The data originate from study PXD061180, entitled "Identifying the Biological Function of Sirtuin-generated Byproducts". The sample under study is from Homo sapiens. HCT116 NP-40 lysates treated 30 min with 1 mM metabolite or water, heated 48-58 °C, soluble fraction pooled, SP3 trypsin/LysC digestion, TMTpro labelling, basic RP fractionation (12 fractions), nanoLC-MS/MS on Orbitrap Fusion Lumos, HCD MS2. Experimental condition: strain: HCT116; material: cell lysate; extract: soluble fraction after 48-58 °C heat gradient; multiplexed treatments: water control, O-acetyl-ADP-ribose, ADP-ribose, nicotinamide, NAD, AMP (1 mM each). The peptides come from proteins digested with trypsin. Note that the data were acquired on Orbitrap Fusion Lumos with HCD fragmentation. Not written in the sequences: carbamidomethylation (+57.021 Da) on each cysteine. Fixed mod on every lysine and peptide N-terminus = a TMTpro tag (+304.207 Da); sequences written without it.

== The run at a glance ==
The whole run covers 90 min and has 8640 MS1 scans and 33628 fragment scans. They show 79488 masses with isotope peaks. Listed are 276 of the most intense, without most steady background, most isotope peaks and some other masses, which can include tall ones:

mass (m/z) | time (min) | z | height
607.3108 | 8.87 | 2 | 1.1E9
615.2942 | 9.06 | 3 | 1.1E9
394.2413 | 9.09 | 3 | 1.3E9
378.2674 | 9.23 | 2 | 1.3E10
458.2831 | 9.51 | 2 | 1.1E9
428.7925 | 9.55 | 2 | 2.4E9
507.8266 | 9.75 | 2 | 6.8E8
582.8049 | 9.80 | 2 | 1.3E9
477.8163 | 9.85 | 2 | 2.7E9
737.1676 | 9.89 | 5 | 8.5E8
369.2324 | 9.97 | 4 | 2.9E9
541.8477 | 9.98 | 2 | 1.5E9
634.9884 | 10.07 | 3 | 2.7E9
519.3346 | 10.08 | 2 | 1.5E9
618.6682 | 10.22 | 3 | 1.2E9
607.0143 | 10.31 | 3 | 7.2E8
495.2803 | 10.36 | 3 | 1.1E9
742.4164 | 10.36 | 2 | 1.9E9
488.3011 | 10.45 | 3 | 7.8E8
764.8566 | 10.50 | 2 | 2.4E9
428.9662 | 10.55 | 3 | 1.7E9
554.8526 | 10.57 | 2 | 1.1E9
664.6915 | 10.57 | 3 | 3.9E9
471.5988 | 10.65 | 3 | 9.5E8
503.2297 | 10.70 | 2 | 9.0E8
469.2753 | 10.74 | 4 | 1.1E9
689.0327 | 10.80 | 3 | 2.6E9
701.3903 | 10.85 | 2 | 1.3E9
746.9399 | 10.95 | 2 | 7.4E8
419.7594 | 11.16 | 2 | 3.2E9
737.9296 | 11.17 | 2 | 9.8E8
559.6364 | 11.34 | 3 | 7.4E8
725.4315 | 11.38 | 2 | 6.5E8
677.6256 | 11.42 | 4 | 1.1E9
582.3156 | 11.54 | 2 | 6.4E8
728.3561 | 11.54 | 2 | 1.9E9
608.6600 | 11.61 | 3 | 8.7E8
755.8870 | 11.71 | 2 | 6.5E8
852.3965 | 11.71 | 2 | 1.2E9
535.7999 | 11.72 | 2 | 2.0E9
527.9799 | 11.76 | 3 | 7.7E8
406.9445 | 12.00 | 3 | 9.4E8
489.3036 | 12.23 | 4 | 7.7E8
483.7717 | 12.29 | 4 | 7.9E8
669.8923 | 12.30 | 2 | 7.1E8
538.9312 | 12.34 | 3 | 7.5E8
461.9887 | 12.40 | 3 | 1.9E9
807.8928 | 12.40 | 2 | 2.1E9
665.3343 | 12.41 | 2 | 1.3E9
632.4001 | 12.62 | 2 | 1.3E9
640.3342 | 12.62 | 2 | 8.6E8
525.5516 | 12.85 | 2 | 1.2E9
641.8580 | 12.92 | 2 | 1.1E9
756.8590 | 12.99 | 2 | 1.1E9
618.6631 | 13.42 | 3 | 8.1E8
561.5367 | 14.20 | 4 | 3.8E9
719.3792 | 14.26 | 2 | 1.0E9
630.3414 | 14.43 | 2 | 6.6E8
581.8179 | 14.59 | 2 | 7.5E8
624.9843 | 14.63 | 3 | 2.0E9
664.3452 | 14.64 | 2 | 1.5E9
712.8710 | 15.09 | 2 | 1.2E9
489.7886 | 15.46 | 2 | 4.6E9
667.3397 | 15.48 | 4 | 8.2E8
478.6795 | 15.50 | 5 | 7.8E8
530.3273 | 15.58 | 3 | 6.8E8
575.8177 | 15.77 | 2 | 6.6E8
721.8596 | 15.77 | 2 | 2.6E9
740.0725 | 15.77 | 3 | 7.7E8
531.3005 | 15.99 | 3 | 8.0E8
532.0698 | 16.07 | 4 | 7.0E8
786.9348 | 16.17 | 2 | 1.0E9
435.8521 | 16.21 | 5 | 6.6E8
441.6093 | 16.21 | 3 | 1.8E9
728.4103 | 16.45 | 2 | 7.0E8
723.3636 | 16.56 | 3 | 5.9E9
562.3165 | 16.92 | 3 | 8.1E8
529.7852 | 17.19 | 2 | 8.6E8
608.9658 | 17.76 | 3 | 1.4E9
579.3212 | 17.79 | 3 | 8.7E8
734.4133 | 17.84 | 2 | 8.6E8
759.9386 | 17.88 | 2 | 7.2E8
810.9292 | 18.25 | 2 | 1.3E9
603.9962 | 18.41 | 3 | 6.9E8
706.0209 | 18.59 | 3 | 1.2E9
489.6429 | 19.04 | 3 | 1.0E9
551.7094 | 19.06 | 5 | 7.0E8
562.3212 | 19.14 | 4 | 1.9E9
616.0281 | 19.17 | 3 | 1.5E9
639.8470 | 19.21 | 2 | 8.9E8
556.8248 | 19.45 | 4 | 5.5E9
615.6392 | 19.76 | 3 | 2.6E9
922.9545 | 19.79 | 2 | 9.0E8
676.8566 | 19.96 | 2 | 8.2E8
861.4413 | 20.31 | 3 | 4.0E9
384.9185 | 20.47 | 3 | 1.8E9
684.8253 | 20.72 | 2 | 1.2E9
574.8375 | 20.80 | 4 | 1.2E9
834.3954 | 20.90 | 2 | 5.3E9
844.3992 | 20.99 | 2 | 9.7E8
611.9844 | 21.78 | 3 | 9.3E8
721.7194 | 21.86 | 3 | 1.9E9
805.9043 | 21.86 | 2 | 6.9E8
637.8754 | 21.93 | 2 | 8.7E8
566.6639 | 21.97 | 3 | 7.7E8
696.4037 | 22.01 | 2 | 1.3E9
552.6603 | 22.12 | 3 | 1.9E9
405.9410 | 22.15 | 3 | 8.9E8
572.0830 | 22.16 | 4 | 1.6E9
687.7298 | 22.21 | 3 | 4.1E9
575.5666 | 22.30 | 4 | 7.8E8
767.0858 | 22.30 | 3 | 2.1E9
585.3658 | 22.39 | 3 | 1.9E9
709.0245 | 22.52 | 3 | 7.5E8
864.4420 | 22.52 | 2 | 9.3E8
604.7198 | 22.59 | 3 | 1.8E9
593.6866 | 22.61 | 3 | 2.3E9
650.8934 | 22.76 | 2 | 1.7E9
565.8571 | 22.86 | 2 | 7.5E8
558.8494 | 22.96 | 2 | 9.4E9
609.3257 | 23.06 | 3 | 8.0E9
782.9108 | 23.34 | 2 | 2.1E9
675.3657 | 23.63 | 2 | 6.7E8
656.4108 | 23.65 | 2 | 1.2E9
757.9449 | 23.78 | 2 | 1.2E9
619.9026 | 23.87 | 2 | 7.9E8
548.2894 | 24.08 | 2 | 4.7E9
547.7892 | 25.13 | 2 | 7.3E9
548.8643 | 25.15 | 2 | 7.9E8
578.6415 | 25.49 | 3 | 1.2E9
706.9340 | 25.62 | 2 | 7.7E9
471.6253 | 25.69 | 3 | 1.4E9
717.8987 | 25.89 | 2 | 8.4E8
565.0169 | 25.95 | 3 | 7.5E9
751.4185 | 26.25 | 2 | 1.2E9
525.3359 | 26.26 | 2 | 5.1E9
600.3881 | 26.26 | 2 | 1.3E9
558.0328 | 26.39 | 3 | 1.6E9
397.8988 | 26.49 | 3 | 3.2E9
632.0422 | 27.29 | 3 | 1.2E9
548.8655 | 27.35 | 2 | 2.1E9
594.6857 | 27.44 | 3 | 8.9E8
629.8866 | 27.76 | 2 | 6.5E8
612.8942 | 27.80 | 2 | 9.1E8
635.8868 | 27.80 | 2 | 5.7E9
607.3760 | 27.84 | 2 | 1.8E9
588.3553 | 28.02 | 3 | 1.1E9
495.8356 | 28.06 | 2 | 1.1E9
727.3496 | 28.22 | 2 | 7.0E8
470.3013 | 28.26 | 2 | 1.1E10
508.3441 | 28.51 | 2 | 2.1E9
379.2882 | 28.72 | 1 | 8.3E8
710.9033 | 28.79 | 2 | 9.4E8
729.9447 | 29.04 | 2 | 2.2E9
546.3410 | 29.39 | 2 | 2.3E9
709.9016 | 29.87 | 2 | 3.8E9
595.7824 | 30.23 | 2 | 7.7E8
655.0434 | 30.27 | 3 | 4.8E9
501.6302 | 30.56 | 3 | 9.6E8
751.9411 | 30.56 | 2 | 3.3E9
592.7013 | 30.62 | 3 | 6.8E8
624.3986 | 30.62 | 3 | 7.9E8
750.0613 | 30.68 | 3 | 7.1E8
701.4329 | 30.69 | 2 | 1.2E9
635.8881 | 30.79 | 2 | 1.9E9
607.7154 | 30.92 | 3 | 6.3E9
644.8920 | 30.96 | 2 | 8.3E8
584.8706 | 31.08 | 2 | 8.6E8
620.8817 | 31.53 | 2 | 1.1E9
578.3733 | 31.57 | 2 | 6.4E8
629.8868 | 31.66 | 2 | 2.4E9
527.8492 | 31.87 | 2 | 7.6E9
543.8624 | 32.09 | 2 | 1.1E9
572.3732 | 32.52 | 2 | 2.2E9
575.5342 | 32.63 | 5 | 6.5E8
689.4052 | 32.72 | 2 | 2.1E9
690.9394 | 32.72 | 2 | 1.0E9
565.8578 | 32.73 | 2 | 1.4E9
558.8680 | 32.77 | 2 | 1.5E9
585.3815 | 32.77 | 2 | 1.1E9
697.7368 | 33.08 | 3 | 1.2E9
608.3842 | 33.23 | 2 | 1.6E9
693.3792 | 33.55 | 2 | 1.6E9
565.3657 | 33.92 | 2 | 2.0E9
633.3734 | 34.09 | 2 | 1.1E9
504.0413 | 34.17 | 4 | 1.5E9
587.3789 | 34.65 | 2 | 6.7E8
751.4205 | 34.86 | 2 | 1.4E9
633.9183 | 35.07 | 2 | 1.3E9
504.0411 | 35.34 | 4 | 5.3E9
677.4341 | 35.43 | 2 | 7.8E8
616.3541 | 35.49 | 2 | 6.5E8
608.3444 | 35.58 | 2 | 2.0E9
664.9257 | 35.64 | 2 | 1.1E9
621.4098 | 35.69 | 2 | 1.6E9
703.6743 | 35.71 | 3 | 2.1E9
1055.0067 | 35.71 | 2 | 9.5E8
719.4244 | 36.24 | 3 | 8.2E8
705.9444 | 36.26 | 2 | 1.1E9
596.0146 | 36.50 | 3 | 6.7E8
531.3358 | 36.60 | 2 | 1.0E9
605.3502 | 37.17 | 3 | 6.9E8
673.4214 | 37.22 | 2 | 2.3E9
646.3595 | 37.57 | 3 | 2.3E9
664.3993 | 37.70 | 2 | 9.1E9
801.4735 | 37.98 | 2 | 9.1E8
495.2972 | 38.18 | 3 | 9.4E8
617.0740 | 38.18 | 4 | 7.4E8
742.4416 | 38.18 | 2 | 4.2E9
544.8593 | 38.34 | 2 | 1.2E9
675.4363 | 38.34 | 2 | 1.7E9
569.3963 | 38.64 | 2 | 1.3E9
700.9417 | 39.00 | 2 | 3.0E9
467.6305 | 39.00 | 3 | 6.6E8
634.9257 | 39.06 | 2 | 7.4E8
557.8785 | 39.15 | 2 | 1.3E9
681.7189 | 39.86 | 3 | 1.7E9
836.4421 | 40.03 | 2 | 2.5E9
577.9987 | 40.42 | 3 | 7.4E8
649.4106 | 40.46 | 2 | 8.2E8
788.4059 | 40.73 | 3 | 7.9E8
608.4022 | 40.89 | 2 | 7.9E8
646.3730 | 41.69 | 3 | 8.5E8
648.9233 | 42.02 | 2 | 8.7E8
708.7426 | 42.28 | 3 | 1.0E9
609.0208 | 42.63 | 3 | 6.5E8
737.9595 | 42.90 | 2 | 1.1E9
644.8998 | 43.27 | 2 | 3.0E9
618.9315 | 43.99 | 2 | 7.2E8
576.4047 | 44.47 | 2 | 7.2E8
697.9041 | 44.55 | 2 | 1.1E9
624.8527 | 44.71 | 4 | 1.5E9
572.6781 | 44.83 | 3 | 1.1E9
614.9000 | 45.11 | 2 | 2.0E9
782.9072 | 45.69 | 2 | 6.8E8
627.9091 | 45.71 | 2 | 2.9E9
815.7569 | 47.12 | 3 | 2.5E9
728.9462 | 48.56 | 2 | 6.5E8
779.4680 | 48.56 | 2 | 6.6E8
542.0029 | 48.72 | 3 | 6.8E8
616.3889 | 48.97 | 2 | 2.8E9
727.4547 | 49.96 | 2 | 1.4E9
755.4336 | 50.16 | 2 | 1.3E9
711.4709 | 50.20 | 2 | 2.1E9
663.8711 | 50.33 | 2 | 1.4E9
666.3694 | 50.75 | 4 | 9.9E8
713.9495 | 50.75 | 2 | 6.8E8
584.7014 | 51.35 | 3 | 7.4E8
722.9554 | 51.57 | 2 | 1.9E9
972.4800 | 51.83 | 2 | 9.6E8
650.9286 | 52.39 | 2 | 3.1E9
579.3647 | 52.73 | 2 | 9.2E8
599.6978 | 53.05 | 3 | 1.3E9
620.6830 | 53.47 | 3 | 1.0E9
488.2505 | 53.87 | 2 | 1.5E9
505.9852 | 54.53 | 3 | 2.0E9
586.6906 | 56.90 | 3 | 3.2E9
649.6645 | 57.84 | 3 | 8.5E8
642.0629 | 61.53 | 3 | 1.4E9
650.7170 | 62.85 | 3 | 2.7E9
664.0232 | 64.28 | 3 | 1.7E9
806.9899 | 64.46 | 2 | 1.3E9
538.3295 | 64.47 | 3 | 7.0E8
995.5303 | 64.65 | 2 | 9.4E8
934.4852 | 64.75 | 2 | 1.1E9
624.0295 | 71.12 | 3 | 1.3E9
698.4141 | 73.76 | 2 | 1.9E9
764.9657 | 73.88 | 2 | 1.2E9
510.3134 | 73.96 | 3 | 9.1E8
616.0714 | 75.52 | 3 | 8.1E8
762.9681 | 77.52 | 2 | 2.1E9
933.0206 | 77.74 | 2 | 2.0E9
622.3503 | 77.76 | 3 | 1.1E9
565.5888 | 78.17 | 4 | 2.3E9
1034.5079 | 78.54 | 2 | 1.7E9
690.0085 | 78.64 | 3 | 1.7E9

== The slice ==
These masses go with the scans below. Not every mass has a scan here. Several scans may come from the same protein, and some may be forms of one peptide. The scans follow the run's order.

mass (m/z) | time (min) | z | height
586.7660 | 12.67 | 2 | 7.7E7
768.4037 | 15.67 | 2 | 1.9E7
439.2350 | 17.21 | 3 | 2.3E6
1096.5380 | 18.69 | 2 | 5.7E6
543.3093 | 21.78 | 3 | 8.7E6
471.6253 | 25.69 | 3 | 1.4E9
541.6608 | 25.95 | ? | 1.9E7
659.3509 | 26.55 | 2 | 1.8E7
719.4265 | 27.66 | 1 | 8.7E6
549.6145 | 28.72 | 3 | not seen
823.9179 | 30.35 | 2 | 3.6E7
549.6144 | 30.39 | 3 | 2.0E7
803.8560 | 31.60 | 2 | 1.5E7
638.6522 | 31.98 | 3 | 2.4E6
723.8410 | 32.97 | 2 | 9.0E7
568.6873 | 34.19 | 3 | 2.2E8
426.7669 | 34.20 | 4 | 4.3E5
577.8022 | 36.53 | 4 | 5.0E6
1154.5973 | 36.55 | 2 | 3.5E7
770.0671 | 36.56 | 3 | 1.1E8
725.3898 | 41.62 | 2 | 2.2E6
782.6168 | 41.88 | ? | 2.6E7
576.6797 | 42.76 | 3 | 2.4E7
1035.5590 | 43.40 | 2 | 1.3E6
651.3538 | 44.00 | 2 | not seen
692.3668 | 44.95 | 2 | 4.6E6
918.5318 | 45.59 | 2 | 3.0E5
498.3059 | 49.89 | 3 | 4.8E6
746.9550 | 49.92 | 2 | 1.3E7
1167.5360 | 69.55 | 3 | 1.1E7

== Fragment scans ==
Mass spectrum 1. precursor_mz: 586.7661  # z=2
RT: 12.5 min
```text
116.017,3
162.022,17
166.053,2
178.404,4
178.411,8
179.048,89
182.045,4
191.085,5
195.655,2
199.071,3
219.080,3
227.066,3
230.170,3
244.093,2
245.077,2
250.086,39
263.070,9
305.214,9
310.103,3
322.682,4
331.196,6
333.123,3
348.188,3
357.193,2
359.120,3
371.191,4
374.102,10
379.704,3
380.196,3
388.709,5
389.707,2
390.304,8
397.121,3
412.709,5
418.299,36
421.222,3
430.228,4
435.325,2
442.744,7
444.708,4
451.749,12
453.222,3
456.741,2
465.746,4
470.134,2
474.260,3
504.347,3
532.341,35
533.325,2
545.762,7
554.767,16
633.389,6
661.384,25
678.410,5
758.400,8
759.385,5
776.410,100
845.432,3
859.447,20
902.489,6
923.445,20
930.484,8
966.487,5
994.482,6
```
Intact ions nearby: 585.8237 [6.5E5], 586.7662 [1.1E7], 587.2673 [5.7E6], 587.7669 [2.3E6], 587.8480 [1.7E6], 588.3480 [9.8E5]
Sequence: LNEDM[Oxidation]AC (very strong)
Source protein: Proteasome subunit alpha type-4 (PSMA4, P25789)
Peak labels: {"776.410": "b4", "179.048": "y1", "250.086": "y2", "418.299": "b1", "532.341": "b2", "661.384": "b3", "859.447": "b5-CH4SO", "923.445": "b5", "554.767": "p-CH4SO++", "263.070": "DM[Oxidation] internal", "305.214": "cleaved tag", "390.304": "a1", "930.484": "b6-CH4SO", "758.400": "b4-H2O", "994.482": "b6", "633.389": "a3", "966.487": "a6", "759.385": "b4-NH3", "191.085": "M[Oxidation]A-CO internal", "227.066": "ED-H2O internal", "504.347": "a2", "333.123": "y3-CH4SO", "359.120": "NED internal", "219.080": "M[Oxidation]A internal", "397.121": "y3", "245.077": "ED internal", "244.093": "NE internal"}

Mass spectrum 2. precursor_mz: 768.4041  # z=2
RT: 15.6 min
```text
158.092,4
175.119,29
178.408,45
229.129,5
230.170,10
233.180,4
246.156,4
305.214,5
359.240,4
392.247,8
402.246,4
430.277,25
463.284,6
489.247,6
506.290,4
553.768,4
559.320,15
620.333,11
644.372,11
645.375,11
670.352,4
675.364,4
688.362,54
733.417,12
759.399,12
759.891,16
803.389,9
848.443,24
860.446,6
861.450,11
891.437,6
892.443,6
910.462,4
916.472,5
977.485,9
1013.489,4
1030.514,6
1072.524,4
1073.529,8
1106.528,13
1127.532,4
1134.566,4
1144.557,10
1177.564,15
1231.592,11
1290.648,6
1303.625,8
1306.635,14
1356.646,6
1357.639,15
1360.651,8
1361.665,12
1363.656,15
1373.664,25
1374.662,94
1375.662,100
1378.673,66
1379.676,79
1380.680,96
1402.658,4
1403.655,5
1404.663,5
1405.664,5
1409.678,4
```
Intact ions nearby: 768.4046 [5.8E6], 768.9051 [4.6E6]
Sequence: SNNIDEEALAR (very strong)
Source protein: Nicotinate phosphoribosyltransferase (NAPRT, Q6XQN6)
Peak labels: {"688.362": "y6", "175.119": "y1", "430.277": "y4", "848.443": "b5", "759.891": "p-NH3++", "1177.564": "b8", "559.320": "y5", "1106.528": "b7", "733.417": "b4", "759.399": "p-H2O++", "620.333": "b3", "1144.557": "y10", "977.485": "b6", "803.389": "y7", "392.247": "b1", "1290.648": "b9", "1030.514": "y9", "305.214": "cleaved tag", "229.129": "y2-NH3", "916.472": "y8", "506.290": "b2", "359.240": "y3", "670.352": "y6-H2O", "246.156": "y2", "1127.532": "y10-NH3", "1013.489": "y9-NH3", "158.092": "y1-NH3"}

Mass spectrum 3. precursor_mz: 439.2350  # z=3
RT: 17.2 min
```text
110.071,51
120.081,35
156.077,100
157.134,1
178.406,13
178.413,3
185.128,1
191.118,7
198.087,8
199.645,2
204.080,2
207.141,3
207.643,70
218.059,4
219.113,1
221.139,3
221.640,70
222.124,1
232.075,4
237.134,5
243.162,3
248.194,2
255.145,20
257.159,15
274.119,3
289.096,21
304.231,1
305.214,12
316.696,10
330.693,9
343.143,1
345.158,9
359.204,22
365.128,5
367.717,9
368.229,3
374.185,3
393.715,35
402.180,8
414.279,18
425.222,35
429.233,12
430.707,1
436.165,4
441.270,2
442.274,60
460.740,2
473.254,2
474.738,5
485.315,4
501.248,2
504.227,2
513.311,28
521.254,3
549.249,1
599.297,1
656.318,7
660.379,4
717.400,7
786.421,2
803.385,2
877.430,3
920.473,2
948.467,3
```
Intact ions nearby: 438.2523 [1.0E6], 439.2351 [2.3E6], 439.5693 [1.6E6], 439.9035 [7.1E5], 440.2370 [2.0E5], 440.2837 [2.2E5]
Sequence: HAFGCALVH (very strong)
Source protein: Zinc phosphodiesterase ELAC protein 2 (ELAC2, Q9BQ52)
Peak labels: {"156.077": "y1", "221.640": "b1++", "442.274": "b1", "110.071": "imm(H)", "120.081": "imm(F)", "513.311": "b2", "359.204": "b4++", "289.096": "GCA internal", "255.145": "y2", "414.279": "a1", "257.159": "b2++", "305.214": "cleaved tag", "345.158": "CAL internal", "330.693": "b3++", "402.180": "GCAL internal", "717.400": "b4", "191.118": "AF-CO internal", "656.318": "y6", "237.134": "y2-H2O", "474.738": "b6++", "365.128": "FGC internal", "218.059": "GC internal", "660.379": "b3", "232.075": "CA internal", "485.315": "a2", "436.165": "AFGC internal", "368.229": "y3", "948.467": "b6", "877.430": "b5", "204.080": "CA-CO internal", "803.385": "y7", "920.473": "a6", "157.134": "AL-CO internal", "219.113": "AF internal", "599.297": "y5", "185.128": "AL internal"}

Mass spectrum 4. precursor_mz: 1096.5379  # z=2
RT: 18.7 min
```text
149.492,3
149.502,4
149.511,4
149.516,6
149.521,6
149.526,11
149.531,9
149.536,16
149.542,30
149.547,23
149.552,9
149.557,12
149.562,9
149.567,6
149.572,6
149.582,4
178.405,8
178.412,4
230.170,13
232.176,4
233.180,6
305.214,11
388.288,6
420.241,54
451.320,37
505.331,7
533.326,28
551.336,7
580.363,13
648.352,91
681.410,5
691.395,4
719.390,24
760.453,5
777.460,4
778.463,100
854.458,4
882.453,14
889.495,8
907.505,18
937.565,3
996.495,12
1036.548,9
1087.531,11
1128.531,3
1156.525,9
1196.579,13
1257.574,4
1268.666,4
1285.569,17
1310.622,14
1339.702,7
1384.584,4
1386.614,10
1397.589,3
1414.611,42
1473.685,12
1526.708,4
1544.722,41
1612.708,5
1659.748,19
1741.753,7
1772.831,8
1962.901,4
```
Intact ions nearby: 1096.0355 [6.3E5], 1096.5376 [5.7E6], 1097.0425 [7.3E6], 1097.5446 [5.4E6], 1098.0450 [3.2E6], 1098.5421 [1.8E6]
Sequence: unidentified

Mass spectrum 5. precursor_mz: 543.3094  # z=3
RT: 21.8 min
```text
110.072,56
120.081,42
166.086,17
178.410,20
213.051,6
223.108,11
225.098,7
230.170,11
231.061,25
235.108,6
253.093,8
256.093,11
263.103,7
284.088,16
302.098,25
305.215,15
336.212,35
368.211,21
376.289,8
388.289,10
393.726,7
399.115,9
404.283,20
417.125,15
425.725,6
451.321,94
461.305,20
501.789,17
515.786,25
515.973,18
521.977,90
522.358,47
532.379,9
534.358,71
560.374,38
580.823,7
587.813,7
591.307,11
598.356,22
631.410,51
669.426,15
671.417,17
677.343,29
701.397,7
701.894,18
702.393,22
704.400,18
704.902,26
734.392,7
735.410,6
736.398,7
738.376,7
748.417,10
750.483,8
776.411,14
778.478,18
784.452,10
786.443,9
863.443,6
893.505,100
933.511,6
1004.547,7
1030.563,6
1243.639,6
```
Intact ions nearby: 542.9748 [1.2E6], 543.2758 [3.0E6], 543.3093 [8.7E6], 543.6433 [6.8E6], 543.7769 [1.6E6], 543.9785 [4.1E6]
Sequence: VGVAFDHM[Oxidation]K (very strong)
Source protein: Zinc phosphodiesterase ELAC protein 2 (ELAC2, Q9BQ52)
Peak labels: {"893.505": "b6", "451.321": "y1", "521.977": "p-CH4SO+++", "534.358": "y2-CH4SO", "110.072": "imm(H)", "631.410": "b4", "120.081": "imm(F)", "560.374": "b3", "336.212": "y3-CH4SO++", "515.786": "b7++", "598.356": "y2", "368.211": "y3++", "404.283": "b1", "461.305": "b2", "778.478": "b5", "671.417": "y3-CH4SO", "305.215": "cleaved tag", "786.443": "y4-CH4SO", "532.379": "a3", "750.483": "a5", "376.289": "a1", "253.093": "DH internal", "225.098": "DH-CO internal", "393.726": "y4-CH4SO++", "1004.547": "y6-CH4SO", "263.103": "FD internal", "235.108": "FD-CO internal", "933.511": "y5-CH4SO", "425.725": "y4++", "1030.563": "b7", "735.410": "y3"}

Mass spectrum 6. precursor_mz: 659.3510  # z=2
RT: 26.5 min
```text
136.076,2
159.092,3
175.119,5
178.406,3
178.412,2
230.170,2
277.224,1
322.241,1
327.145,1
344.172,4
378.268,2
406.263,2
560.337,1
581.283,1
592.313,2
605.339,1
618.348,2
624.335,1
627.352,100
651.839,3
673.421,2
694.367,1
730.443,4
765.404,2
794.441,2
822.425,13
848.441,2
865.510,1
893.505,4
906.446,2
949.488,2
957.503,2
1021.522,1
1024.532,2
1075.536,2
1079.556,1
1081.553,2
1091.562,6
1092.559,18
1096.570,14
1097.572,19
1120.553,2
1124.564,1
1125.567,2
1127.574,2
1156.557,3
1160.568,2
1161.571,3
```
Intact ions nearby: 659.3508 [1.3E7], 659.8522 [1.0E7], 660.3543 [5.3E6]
Sequence: TM[Oxidation]ALGYWR (strong)
Source protein: Nicotinate phosphoribosyltransferase (NAPRT, Q6XQN6)
Peak labels: {"627.352": "p-CH4SO++", "175.119": "y1", "893.505": "b6-CH4SO", "344.172": "y2-NH3", "730.443": "b5-CH4SO", "159.092": "imm(W)", "848.441": "y7-CH4SO", "378.268": "a1", "794.441": "b5", "136.076": "imm(Y)", "957.503": "b6", "765.404": "y6", "406.263": "b1", "673.421": "b4-CH4SO", "1125.567": "b7-H2O", "624.335": "b3", "560.337": "b3-CH4SO", "581.283": "y4", "694.367": "y5"}

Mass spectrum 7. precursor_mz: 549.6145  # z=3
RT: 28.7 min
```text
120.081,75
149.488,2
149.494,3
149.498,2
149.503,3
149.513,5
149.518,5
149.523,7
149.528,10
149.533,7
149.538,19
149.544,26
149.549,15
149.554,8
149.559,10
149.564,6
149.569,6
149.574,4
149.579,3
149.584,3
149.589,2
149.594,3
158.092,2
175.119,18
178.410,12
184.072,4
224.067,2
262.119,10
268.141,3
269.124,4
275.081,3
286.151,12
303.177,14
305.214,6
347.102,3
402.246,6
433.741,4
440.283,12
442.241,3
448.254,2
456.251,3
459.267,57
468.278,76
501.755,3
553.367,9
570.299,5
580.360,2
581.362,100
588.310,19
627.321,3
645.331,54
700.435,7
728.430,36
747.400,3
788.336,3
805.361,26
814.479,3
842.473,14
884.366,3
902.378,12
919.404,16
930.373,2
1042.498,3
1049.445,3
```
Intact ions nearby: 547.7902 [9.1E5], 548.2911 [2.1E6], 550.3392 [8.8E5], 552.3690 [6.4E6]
Sequence: YLFNCGEGVQR (very strong)
Source protein: Zinc phosphodiesterase ELAC protein 2 (ELAC2, Q9BQ52)
Peak labels: {"581.362": "b2", "468.278": "b1", "120.081": "imm(F)", "459.267": "y4", "645.331": "y6", "728.430": "b3", "805.361": "y7", "588.310": "y5", "175.119": "y1", "919.404": "y8", "842.473": "b4", "303.177": "y2", "440.283": "a1", "286.151": "y2-NH3", "902.378": "y8-NH3", "262.119": "FN internal", "553.367": "a2", "700.435": "a3", "305.214": "cleaved tag", "402.246": "y3", "570.299": "y5-H2O", "275.081": "NC internal", "1049.445": "y9-NH3", "627.321": "y6-H2O", "347.102": "CGE internal", "442.241": "y4-NH3", "1042.498": "b6-NH3", "788.336": "y7-NH3", "814.479": "a4", "158.092": "y1-NH3"}

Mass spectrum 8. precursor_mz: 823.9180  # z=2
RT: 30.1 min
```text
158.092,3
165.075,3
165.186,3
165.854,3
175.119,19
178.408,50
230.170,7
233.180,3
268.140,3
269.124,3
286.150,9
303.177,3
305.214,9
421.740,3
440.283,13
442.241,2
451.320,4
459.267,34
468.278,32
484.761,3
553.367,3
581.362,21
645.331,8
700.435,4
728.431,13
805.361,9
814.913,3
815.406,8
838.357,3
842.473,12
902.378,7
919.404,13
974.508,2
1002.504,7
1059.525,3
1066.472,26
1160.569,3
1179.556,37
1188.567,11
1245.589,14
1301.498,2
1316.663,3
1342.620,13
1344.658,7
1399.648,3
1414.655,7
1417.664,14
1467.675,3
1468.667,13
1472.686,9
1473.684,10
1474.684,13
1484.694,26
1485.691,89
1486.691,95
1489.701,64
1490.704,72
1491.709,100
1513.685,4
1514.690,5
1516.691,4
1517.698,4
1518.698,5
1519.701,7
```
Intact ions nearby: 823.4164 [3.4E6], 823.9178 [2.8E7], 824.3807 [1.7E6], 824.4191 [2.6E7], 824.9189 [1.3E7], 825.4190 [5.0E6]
The same neutral mass as scan 7, at another charge. The peaks in common include scan 7's b3, b4, y1, y2, y4, y6, y7 and y8.
Sequence: YLFNCGEGVQR (very strong)
Source protein: Zinc phosphodiesterase ELAC protein 2 (ELAC2, Q9BQ52)
Peak labels: {"1179.556": "y10", "459.267": "y4", "468.278": "b1", "1066.472": "y9", "581.362": "b2", "175.119": "y1", "1245.589": "b8", "440.283": "a1", "919.404": "y8", "728.431": "b3", "842.473": "b4", "1188.567": "b7", "286.150": "y2-NH3", "305.214": "cleaved tag", "805.361": "y7", "815.406": "p-NH3++", "645.331": "y6", "902.378": "y8-NH3", "1344.658": "b9", "1002.504": "b5", "700.435": "a3", "1059.525": "b6", "553.367": "a2", "303.177": "y2", "814.913": "p-H2O++", "1160.569": "a7", "158.092": "y1-NH3", "1316.663": "a9", "442.241": "y4-NH3", "974.508": "a5"}

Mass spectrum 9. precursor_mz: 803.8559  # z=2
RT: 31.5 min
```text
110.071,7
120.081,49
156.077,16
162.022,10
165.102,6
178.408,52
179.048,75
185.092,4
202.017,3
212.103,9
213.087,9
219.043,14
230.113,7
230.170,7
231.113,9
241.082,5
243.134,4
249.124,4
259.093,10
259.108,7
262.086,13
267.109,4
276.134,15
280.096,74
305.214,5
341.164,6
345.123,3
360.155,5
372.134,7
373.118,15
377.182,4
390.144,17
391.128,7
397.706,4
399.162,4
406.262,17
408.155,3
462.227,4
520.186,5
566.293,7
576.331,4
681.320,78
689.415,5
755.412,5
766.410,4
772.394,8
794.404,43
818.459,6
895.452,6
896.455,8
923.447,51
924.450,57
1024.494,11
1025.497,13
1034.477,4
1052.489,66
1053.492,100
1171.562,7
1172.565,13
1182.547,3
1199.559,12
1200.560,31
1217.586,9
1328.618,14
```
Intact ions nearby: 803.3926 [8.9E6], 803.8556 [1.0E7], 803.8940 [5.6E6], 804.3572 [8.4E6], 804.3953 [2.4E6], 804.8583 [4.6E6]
Sequence: TCDLEEFQTC (very strong)
Source protein: Zinc phosphodiesterase ELAC protein 2 (ELAC2, Q9BQ52)
Peak labels: {"681.320": "b3", "179.048": "y1", "280.096": "y2", "1052.489": "b6", "924.450": "b5 isotope", "923.447": "b5", "120.081": "imm(F)", "794.404": "b4", "390.144": "y3-H2O", "406.262": "b1", "276.134": "FQ internal", "262.086": "y2-H2O", "1025.497": "a6 isotope", "1199.559": "b7", "1024.494": "a6", "259.093": "EE internal", "212.103": "QT-H2O internal", "566.293": "b2", "1171.562": "a7", "391.128": "y3-NH3", "230.113": "QT internal", "895.452": "a5", "241.082": "EE-H2O internal", "305.214": "cleaved tag", "766.410": "a4", "243.134": "LE internal", "377.182": "FQT internal", "1034.477": "b6-H2O", "408.155": "y3"}

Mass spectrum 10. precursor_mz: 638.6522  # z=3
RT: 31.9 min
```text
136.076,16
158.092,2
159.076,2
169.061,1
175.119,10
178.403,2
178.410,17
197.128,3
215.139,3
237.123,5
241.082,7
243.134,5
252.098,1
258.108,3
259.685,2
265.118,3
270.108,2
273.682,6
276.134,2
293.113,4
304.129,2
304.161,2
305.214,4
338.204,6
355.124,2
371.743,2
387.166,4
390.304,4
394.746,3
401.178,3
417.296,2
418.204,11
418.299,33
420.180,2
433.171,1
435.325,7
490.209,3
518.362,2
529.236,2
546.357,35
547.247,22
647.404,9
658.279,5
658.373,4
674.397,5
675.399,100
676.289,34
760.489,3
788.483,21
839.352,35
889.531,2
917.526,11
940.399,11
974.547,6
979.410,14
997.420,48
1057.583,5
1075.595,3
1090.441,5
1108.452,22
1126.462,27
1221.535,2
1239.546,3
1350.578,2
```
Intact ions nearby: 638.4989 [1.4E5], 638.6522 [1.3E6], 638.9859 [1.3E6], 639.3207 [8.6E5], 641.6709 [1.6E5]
Sequence: LQELEGTYEENER (very strong)
Source protein: Laminin subunit beta-2 (LAMB2, P55268)
Peak labels: {"675.399": "b3", "997.420": "y8", "546.357": "b2", "839.352": "y6", "676.289": "y5", "418.299": "b1", "1126.462": "y9", "547.247": "y4", "1108.452": "y9-H2O", "788.483": "b4", "136.076": "imm(Y)", "979.410": "y8-H2O", "940.399": "y7", "917.526": "b5", "418.204": "y3", "175.119": "y1", "647.404": "a3", "974.547": "b6", "658.279": "y5-H2O", "1057.583": "b7-H2O", "243.134": "EL internal", "305.214": "cleaved tag", "390.304": "a1", "293.113": "YE internal", "658.373": "b3-NH3", "1239.546": "y10", "401.178": "y3-NH3", "215.139": "EL-CO internal", "490.209": "y8-H2O++", "760.489": "a4", "265.118": "y4-H2O++", "1075.595": "b7", "258.108": "QE internal", "304.161": "y2", "1221.535": "y10-H2O", "529.236": "y4-H2O", "518.362": "a2", "1350.578": "y11-H2O", "420.180": "y6++", "889.531": "a5", "158.092": "y1-NH3", "159.076": "GT internal"}

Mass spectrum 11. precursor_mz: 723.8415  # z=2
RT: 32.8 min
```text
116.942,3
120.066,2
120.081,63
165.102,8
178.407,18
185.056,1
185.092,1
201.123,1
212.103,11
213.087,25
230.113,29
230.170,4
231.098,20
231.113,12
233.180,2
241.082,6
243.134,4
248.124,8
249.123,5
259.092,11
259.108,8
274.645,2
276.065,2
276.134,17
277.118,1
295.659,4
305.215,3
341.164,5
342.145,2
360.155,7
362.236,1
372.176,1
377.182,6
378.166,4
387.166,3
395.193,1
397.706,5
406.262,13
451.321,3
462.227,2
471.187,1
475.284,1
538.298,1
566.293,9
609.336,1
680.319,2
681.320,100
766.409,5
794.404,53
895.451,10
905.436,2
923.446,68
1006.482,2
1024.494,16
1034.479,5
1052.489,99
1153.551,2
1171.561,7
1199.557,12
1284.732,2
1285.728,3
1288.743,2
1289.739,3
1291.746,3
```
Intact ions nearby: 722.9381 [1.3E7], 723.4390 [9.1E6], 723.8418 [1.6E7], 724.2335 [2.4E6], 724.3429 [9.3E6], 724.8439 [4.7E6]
Relative to scan 9, the neutral mass is about 160.03 Da lighter. Recurring here: scan 9's b1, b2, b3, b4, b5, b6 and b7. Moved by the same mass: that scan's y2 to 120.066 (y1 here), y3 to 248.124 (y2 here).
Sequence: TCDLEEFQT (very strong)
Source protein: Zinc phosphodiesterase ELAC protein 2 (ELAC2, Q9BQ52)
Peak labels: {"681.320": "b3", "1052.489": "b6", "923.446": "b5", "120.081": "imm(F)", "794.404": "b4", "230.113": "y2-H2O", "231.098": "y2-NH3", "276.134": "FQ internal", "1024.494": "a6", "406.262": "b1", "1199.557": "b7", "259.092": "EE internal", "895.451": "a5", "566.293": "b2", "248.124": "y2", "259.108": "EF-H2O internal", "1171.561": "a7", "241.082": "EE-H2O internal", "377.182": "y3-H2O", "766.409": "a4", "1034.479": "b6-H2O", "249.123": "EF-CO internal", "243.134": "LE internal", "378.166": "y3-NH3", "305.215": "cleaved tag", "120.066": "y1", "905.436": "b5-H2O", "276.065": "CD internal", "277.118": "EF internal", "395.193": "y3", "372.176": "LEE internal", "538.298": "a2"}

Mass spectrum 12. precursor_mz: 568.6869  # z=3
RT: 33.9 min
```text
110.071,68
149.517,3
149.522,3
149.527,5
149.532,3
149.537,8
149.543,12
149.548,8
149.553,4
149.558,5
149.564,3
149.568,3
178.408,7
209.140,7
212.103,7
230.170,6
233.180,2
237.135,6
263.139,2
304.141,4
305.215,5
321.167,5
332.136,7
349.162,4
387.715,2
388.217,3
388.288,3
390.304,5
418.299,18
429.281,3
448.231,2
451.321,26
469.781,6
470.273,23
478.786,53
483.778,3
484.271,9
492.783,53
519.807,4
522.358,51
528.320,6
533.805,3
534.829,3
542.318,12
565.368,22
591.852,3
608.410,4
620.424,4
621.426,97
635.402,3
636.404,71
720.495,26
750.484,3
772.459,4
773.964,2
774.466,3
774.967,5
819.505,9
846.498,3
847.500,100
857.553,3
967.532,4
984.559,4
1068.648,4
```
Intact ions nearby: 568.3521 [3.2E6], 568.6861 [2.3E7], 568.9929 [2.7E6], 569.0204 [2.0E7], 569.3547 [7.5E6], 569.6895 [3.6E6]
Sequence: IFAPNHVVAK (very strong)
Source protein: Large ribosomal subunit protein eL20 (RPL18A, Q02543)
Peak labels: {"847.500": "b5", "621.426": "y3", "636.404": "b3", "110.071": "imm(H)", "492.783": "b6++", "522.358": "y2", "720.495": "y4", "451.321": "y1", "565.368": "b2", "418.299": "b1", "542.318": "b7++", "484.271": "b6-NH3++", "819.505": "a5", "212.103": "PN internal", "209.140": "HV-CO internal", "237.135": "HV internal", "305.215": "cleaved tag", "390.304": "a1", "349.162": "PNH internal", "984.559": "b6", "608.410": "a3", "1068.648": "y7", "967.532": "b6-NH3", "591.852": "b8++", "429.281": "y5++", "533.805": "b7-NH3++", "857.553": "y5", "534.829": "y7++", "483.778": "b6-H2O++", "448.231": "PNHV internal"}

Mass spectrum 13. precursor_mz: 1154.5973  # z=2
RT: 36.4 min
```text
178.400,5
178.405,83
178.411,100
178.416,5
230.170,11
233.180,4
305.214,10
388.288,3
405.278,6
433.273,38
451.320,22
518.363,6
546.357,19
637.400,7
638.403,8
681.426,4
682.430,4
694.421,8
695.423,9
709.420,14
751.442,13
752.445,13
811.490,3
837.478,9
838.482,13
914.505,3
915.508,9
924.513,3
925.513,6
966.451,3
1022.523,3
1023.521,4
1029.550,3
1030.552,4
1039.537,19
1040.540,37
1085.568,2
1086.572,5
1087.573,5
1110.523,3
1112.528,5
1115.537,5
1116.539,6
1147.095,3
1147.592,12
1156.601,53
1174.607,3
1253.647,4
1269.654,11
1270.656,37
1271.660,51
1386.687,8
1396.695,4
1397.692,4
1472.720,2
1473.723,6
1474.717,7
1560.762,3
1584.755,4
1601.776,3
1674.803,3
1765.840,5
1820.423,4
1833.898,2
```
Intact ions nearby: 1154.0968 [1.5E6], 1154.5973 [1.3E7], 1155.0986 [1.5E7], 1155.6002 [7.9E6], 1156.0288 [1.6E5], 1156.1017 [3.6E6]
Sequence: QLYQSDPSGNYGGWK (very strong)
Source protein: Proteasome subunit alpha type-4 (PSMA4, P25789)
Peak labels: {"433.273": "b1", "451.320": "y1", "546.357": "b2", "1039.537": "b6", "709.420": "b3", "751.442": "y4", "1269.654": "y9", "305.214": "cleaved tag", "837.478": "b4", "694.421": "y3", "637.400": "y2", "518.363": "a2", "405.278": "a1", "681.426": "a3", "924.513": "b5", "914.505": "y5", "1085.568": "y7"}

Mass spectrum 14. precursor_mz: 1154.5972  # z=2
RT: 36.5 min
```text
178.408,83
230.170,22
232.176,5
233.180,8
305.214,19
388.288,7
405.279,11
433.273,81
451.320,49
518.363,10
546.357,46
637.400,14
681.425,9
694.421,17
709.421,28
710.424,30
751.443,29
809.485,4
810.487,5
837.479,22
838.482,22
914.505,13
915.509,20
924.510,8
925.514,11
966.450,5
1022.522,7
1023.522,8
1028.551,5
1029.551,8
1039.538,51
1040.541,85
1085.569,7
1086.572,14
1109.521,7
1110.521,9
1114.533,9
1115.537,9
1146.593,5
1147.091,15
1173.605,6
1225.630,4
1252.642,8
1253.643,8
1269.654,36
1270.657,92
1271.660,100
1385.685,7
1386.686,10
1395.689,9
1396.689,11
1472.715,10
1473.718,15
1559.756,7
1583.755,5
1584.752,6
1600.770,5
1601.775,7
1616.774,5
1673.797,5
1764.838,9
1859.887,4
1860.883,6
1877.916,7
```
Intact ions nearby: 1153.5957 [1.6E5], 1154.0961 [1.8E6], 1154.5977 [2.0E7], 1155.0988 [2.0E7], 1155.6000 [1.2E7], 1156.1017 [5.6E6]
Same precursor as scan 13 and at about the same time. Recurring here: that scan's b6, y1, y2, y3, y4, y5, y7 and y9.
Sequence: QLYQSDPSGNYGGWK (very strong)
Source protein: Proteasome subunit alpha type-4 (PSMA4, P25789)
Peak labels: {"433.273": "b1", "1039.538": "b6", "451.320": "y1", "546.357": "b2", "1269.654": "y9", "751.443": "y4", "709.421": "b3", "838.482": "b4 isotope", "837.479": "b4", "305.214": "cleaved tag", "694.421": "y3", "637.400": "y2", "914.505": "y5", "405.279": "a1", "518.363": "a2", "681.425": "a3", "924.510": "b5", "1085.569": "y7", "1028.551": "y6", "809.485": "a4"}

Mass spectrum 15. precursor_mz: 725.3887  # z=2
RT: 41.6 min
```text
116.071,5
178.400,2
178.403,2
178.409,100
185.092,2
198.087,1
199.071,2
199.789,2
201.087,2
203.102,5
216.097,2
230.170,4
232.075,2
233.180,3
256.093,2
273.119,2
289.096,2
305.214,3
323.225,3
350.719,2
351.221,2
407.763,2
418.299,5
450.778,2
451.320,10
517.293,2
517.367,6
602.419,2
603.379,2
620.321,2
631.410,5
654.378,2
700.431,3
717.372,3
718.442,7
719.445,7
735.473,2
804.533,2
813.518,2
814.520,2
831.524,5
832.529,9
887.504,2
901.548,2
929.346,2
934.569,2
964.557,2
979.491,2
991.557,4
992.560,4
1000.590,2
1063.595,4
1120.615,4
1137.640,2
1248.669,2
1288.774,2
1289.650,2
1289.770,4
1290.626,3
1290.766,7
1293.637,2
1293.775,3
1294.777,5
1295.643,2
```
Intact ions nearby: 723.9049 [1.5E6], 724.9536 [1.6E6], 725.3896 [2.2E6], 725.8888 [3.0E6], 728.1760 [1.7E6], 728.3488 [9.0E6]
Sequence: LVNSLCAGQSP (very strong)
Source protein: Nicotinate phosphoribosyltransferase (NAPRT, Q6XQN6)
Peak labels: {"718.442": "b4", "517.367": "b2", "203.102": "y2", "418.299": "b1", "831.524": "b5", "631.410": "b3", "116.071": "y1", "992.560": "b6 isotope", "991.557": "b6", "305.214": "cleaved tag", "700.431": "b4-H2O", "185.092": "y2-H2O", "813.518": "b5-H2O"}

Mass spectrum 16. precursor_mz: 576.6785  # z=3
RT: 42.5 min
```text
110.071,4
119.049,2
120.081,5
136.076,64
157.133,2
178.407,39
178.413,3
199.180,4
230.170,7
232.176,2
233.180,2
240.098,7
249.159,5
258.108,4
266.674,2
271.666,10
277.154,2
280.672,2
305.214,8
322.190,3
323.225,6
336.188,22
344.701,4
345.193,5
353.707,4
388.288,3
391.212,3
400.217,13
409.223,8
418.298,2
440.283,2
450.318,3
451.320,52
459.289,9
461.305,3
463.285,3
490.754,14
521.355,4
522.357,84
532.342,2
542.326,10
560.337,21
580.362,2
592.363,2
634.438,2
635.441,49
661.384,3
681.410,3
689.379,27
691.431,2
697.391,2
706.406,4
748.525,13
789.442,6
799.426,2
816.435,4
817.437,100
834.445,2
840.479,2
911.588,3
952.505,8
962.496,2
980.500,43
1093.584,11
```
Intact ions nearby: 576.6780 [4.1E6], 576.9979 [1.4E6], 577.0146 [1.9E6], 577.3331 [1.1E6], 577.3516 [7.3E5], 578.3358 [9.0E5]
Sequence: PGTEQYLLAK (very strong)
Source protein: Sorting nexin-9 (SNX9, Q9Y5X1)
Peak labels: {"817.437": "b5", "522.357": "y2", "136.076": "imm(Y)", "451.320": "y1", "635.441": "y3", "980.500": "b6", "689.379": "b4", "560.337": "b3", "748.525": "y4", "1093.584": "b7", "542.326": "b3-H2O", "459.289": "b2", "952.505": "a6", "305.214": "cleaved tag", "240.098": "EQ-H2O internal", "789.442": "a5", "249.159": "YL-CO internal", "258.108": "EQ internal", "661.384": "a4", "911.588": "y5", "532.342": "a3", "799.426": "b5-H2O", "277.154": "YL internal", "962.496": "b6-H2O"}

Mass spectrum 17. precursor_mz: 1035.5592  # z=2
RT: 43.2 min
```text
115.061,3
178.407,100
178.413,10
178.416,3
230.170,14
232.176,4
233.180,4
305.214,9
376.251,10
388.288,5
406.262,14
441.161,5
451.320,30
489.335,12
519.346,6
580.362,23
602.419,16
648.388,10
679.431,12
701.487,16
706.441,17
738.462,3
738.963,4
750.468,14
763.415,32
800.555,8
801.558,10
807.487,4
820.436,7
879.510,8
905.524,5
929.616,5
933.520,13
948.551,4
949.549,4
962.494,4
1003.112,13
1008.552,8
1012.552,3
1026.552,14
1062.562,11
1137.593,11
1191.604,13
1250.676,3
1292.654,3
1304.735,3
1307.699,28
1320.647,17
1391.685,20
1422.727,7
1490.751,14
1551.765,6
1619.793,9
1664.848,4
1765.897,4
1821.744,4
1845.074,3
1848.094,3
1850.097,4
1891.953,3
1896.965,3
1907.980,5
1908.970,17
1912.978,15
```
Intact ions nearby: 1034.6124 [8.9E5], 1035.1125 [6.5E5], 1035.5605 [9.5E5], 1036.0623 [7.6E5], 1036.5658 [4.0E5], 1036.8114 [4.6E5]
Sequence: TLEDGLEEEAVEK (very strong)
Source protein: Zinc phosphodiesterase ELAC protein 2 (ELAC2, Q9BQ52)
Peak labels: {"763.415": "b4", "451.320": "y1", "1307.699": "y9", "580.362": "y2", "1391.685": "b10", "1320.647": "b9", "1026.552": "p-H2O++", "1490.751": "b11", "406.262": "b1", "750.468": "y4", "1191.604": "b8", "933.520": "b6", "679.431": "y3", "1062.562": "b7", "1137.593": "y7", "648.388": "b3", "305.214": "cleaved tag", "1619.793": "b12", "1008.552": "y6", "879.510": "y5", "820.436": "b5", "1422.727": "y10", "519.346": "b2", "1551.765": "y11", "905.524": "a6", "1664.848": "y12", "1292.654": "a9", "1250.676": "y8"}

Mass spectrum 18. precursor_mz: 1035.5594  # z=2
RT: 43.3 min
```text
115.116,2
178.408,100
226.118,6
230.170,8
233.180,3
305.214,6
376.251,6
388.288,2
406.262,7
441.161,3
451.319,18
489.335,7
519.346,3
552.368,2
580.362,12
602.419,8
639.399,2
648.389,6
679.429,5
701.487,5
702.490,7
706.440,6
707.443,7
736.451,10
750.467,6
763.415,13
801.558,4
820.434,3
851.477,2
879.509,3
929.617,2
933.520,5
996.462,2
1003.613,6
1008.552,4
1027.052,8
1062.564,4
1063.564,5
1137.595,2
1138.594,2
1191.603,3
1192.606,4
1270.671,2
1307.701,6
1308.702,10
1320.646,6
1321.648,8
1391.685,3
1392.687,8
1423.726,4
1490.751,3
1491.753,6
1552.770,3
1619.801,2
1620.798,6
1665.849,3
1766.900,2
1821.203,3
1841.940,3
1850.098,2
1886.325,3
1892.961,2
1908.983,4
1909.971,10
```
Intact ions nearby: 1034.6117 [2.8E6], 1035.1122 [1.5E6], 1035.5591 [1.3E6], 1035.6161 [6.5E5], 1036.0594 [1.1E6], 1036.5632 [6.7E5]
Same precursor as scan 17 and at about the same time. The peaks in common include scan 17's y1, y2, y3, y4, y5, y6, y7 and y9.
Sequence: TLEDGLEEEAVEK (very strong)
Source protein: Zinc phosphodiesterase ELAC protein 2 (ELAC2, Q9BQ52)
Peak labels: {"451.319": "y1", "763.415": "b4", "580.362": "y2", "1027.052": "p-NH3++", "1321.648": "b9 isotope", "406.262": "b1", "305.214": "cleaved tag", "1320.646": "b9", "1307.701": "y9", "648.389": "b3", "750.467": "y4", "1063.564": "b7 isotope", "679.429": "y3", "933.520": "b6", "1192.606": "b8 isotope", "1008.552": "y6", "1062.564": "b7", "1391.685": "b10", "1191.603": "b8", "519.346": "b2", "1490.751": "b11", "820.434": "b5", "879.509": "y5", "1138.594": "y7 isotope", "1137.595": "y7", "1619.801": "b12"}

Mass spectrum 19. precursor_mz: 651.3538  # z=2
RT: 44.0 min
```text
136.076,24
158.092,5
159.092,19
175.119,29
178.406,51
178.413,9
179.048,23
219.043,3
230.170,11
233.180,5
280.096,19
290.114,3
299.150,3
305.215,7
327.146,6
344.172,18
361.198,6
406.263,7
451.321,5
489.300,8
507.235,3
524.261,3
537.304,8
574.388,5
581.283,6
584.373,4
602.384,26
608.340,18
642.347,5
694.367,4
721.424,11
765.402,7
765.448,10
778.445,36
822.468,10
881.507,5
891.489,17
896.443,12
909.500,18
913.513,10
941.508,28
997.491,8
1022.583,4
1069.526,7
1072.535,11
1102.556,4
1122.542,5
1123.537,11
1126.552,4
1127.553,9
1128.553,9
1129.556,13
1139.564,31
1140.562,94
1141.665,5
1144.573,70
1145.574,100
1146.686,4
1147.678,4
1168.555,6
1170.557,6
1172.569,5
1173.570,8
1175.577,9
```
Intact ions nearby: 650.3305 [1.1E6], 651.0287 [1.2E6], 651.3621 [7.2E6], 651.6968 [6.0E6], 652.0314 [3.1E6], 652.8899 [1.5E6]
Relative to scan 6, the neutral mass is about 15.99 Da lighter. Recurring here: that scan's b1, y1, y4, y5 and y6. Moved by the same mass: that scan's b3 to 608.340, b5 to 778.445, b6 to 941.508.
Sequence: TMALGYWR (very strong)
Source protein: Nicotinate phosphoribosyltransferase (NAPRT, Q6XQN6)
Peak labels: {"778.445": "b5", "175.119": "y1", "941.508": "b6", "136.076": "imm(Y)", "159.092": "imm(W)", "608.340": "b3", "344.172": "y2-NH3", "896.443": "y7", "721.424": "b4", "913.513": "a6", "537.304": "b2", "406.263": "b1", "765.402": "y6", "305.215": "cleaved tag", "581.283": "y4", "361.198": "y2", "158.092": "y1-NH3", "642.347": "p-H2O++", "694.367": "y5", "507.235": "y3-NH3", "524.261": "y3"}

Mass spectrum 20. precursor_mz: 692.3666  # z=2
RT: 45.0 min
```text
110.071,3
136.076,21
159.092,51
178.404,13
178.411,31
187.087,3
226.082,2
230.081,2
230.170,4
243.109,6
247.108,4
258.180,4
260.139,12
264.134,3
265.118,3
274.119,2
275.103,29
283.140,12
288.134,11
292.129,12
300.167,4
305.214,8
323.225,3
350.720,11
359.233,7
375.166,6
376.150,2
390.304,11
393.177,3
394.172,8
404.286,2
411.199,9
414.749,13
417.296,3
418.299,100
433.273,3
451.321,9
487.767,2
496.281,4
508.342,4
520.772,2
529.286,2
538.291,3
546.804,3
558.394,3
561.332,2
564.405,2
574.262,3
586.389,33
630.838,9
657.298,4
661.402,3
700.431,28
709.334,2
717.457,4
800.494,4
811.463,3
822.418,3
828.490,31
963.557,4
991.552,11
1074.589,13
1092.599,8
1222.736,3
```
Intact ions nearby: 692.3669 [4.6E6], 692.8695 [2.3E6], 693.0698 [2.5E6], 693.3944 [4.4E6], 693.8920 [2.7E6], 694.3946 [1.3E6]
Sequence: LPANQYTWS (very strong)
Source protein: Tripeptidyl-peptidase 2 (TPP2, P29144)
Peak labels: {"418.299": "b1", "159.092": "imm(W)", "586.389": "b3", "828.490": "b5", "700.431": "b4", "136.076": "imm(Y)", "1074.589": "b7-H2O", "260.139": "TW-CO internal", "292.129": "y2", "283.140": "PAN internal", "390.304": "a1", "288.134": "TW internal", "991.552": "b6", "411.199": "PANQ internal", "305.214": "cleaved tag", "1092.599": "b7", "243.109": "NQ internal", "375.166": "y3-H2O", "800.494": "a5", "963.557": "a6", "247.108": "YT-H2O internal", "811.463": "b5-NH3", "265.118": "YT internal", "558.394": "a3", "574.262": "PANQY internal", "393.177": "y3", "274.119": "y2-H2O"}

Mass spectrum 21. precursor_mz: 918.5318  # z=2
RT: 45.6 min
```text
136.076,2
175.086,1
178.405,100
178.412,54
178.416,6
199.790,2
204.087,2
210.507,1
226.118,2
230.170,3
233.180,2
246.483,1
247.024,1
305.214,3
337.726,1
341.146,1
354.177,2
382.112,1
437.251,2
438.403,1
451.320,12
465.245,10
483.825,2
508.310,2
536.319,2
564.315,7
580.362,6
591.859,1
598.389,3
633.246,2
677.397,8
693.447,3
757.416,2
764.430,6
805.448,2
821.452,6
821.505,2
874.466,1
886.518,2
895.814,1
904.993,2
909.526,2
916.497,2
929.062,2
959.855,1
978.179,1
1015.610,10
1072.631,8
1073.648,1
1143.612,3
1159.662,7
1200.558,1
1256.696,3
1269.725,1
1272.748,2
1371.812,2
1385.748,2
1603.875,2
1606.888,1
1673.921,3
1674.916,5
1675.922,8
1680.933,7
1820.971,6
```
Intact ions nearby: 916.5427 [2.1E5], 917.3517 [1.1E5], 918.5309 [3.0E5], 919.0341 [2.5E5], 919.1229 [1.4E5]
Sequence: CVLSGPPQLEK (very strong)
Source protein: Zinc phosphodiesterase ELAC protein 2 (ELAC2, Q9BQ52)
Peak labels: {"451.320": "y1", "1015.610": "y6", "465.245": "b1", "677.397": "b3", "1072.631": "y7", "1159.662": "y8", "564.315": "b2", "821.452": "b5", "764.430": "b4", "580.362": "y2", "305.214": "cleaved tag", "1143.612": "b8", "693.447": "y3", "1256.696": "b9", "1371.812": "y10", "536.319": "a2", "1272.748": "y9", "1385.748": "b10", "437.251": "a1", "909.526": "p-H2O++", "821.505": "y4", "508.310": "y6++"}

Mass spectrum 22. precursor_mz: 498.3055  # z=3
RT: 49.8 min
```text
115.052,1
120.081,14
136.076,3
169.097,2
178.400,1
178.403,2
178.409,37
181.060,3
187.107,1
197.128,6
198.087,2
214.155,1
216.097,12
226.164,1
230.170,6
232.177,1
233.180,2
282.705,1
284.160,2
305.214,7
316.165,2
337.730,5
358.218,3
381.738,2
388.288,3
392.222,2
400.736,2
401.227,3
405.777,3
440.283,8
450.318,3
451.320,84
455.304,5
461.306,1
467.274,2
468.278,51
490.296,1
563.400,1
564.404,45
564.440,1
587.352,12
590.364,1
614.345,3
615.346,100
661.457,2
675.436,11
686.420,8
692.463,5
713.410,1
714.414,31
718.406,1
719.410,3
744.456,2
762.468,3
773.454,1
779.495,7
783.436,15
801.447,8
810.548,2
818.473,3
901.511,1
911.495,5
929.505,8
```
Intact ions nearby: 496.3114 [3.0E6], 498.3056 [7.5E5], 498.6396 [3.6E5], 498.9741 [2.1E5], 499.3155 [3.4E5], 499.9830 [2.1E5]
Sequence: YFVSQLK (very strong)
Source protein: Large ribosomal subunit protein eL20 (RPL18A, Q02543)
Peak labels: {"615.346": "b2", "451.320": "y1", "468.278": "b1", "564.404": "y2", "714.414": "b3", "783.436": "b4-H2O", "120.081": "imm(F)", "216.097": "SQ internal", "587.352": "a2", "675.436": "y3-NH3", "440.283": "a1", "929.505": "b5", "801.447": "b4", "686.420": "a3", "305.214": "cleaved tag", "779.495": "y4", "692.463": "y3", "911.495": "b5-H2O", "136.076": "imm(Y)", "762.468": "y4-NH3", "169.097": "VS-H2O internal", "381.738": "y4-NH3++", "198.087": "SQ-H2O internal", "226.164": "y1++", "282.705": "y2++", "773.454": "a4", "901.511": "a5", "187.107": "VS internal"}

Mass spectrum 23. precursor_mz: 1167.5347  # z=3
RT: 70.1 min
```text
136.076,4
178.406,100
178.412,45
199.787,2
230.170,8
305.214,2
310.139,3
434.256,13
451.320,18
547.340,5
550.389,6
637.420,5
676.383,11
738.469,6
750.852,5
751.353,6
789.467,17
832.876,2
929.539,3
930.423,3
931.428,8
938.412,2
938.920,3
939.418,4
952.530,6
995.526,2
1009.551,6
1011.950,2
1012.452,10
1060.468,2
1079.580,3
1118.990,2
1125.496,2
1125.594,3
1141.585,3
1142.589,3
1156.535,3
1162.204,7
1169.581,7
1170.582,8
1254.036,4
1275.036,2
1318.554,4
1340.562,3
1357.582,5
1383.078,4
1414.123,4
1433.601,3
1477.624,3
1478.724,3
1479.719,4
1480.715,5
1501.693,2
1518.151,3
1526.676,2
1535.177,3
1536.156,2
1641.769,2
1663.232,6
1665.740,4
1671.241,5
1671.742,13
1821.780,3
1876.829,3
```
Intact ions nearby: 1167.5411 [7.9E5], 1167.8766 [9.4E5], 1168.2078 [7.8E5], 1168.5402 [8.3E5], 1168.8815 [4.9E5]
Sequence: unidentified

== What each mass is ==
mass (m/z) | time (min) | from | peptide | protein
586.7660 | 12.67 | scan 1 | LNEDM[Oxidation]AC | PSMA4
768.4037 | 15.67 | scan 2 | SNNIDEEALAR | NAPRT
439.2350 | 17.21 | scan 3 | HAFGCALVH | ELAC2
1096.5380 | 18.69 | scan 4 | unassigned | -
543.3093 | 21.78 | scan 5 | VGVAFDHM[Oxidation]K | ELAC2
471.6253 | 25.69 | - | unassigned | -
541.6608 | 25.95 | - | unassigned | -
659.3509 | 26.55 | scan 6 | TM[Oxidation]ALGYWR | NAPRT
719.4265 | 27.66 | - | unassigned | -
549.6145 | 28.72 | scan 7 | YLFNCGEGVQR | ELAC2
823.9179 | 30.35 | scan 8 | YLFNCGEGVQR | ELAC2
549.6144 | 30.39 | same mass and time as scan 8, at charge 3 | YLFNCGEGVQR | ELAC2
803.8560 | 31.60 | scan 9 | TCDLEEFQTC | ELAC2
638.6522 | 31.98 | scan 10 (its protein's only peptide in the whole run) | LQELEGTYEENER | LAMB2 (rests on one peptide)
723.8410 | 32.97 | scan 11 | TCDLEEFQT | ELAC2
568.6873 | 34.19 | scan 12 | IFAPNHVVAK | RPL18A
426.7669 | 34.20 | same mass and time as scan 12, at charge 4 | IFAPNHVVAK | RPL18A
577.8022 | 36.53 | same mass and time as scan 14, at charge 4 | QLYQSDPSGNYGGWK | PSMA4
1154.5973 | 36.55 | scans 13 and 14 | QLYQSDPSGNYGGWK | PSMA4
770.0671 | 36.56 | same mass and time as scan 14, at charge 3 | QLYQSDPSGNYGGWK | PSMA4
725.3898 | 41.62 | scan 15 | LVNSLCAGQSP | NAPRT
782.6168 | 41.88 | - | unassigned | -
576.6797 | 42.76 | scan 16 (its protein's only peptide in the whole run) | PGTEQYLLAK | SNX9 (rests on one peptide)
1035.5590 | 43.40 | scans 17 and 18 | TLEDGLEEEAVEK | ELAC2
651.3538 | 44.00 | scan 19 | TMALGYWR | NAPRT
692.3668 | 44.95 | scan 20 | LPANQYTWS | TPP2
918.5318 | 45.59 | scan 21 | CVLSGPPQLEK | ELAC2
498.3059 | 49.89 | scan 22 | YFVSQLK | RPL18A
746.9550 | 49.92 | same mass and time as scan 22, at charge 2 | YFVSQLK | RPL18A
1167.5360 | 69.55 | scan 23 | unassigned | -

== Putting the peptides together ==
- Scans 1, 13 and 14: 2 peptides of Proteasome subunit alpha type-4 (PSMA4, P25789). These scans cover residues 68-74 and 146-160 of its 261 residues.
- Scans 2, 6, 15 and 19: 3 peptides of Nicotinate phosphoribosyltransferase (NAPRT, Q6XQN6). These scans cover residues 24-31, 355-365 and 528-538 of its 538 residues.
- Scans 3, 5, 7, 8, 9, 11, 17, 18 and 21: 7 peptides of Zinc phosphodiesterase ELAC protein 2 (ELAC2, Q9BQ52). These scans cover residues 83-93, 136-146, 631-640, 647-655, 688-700 and 743-751 of its 826 residues.
- Scans 12 and 22: 2 peptides of Large ribosomal subunit protein eL20 (RPL18A, Q02543). These scans cover residues 32-41 and 46-52 of its 176 residues.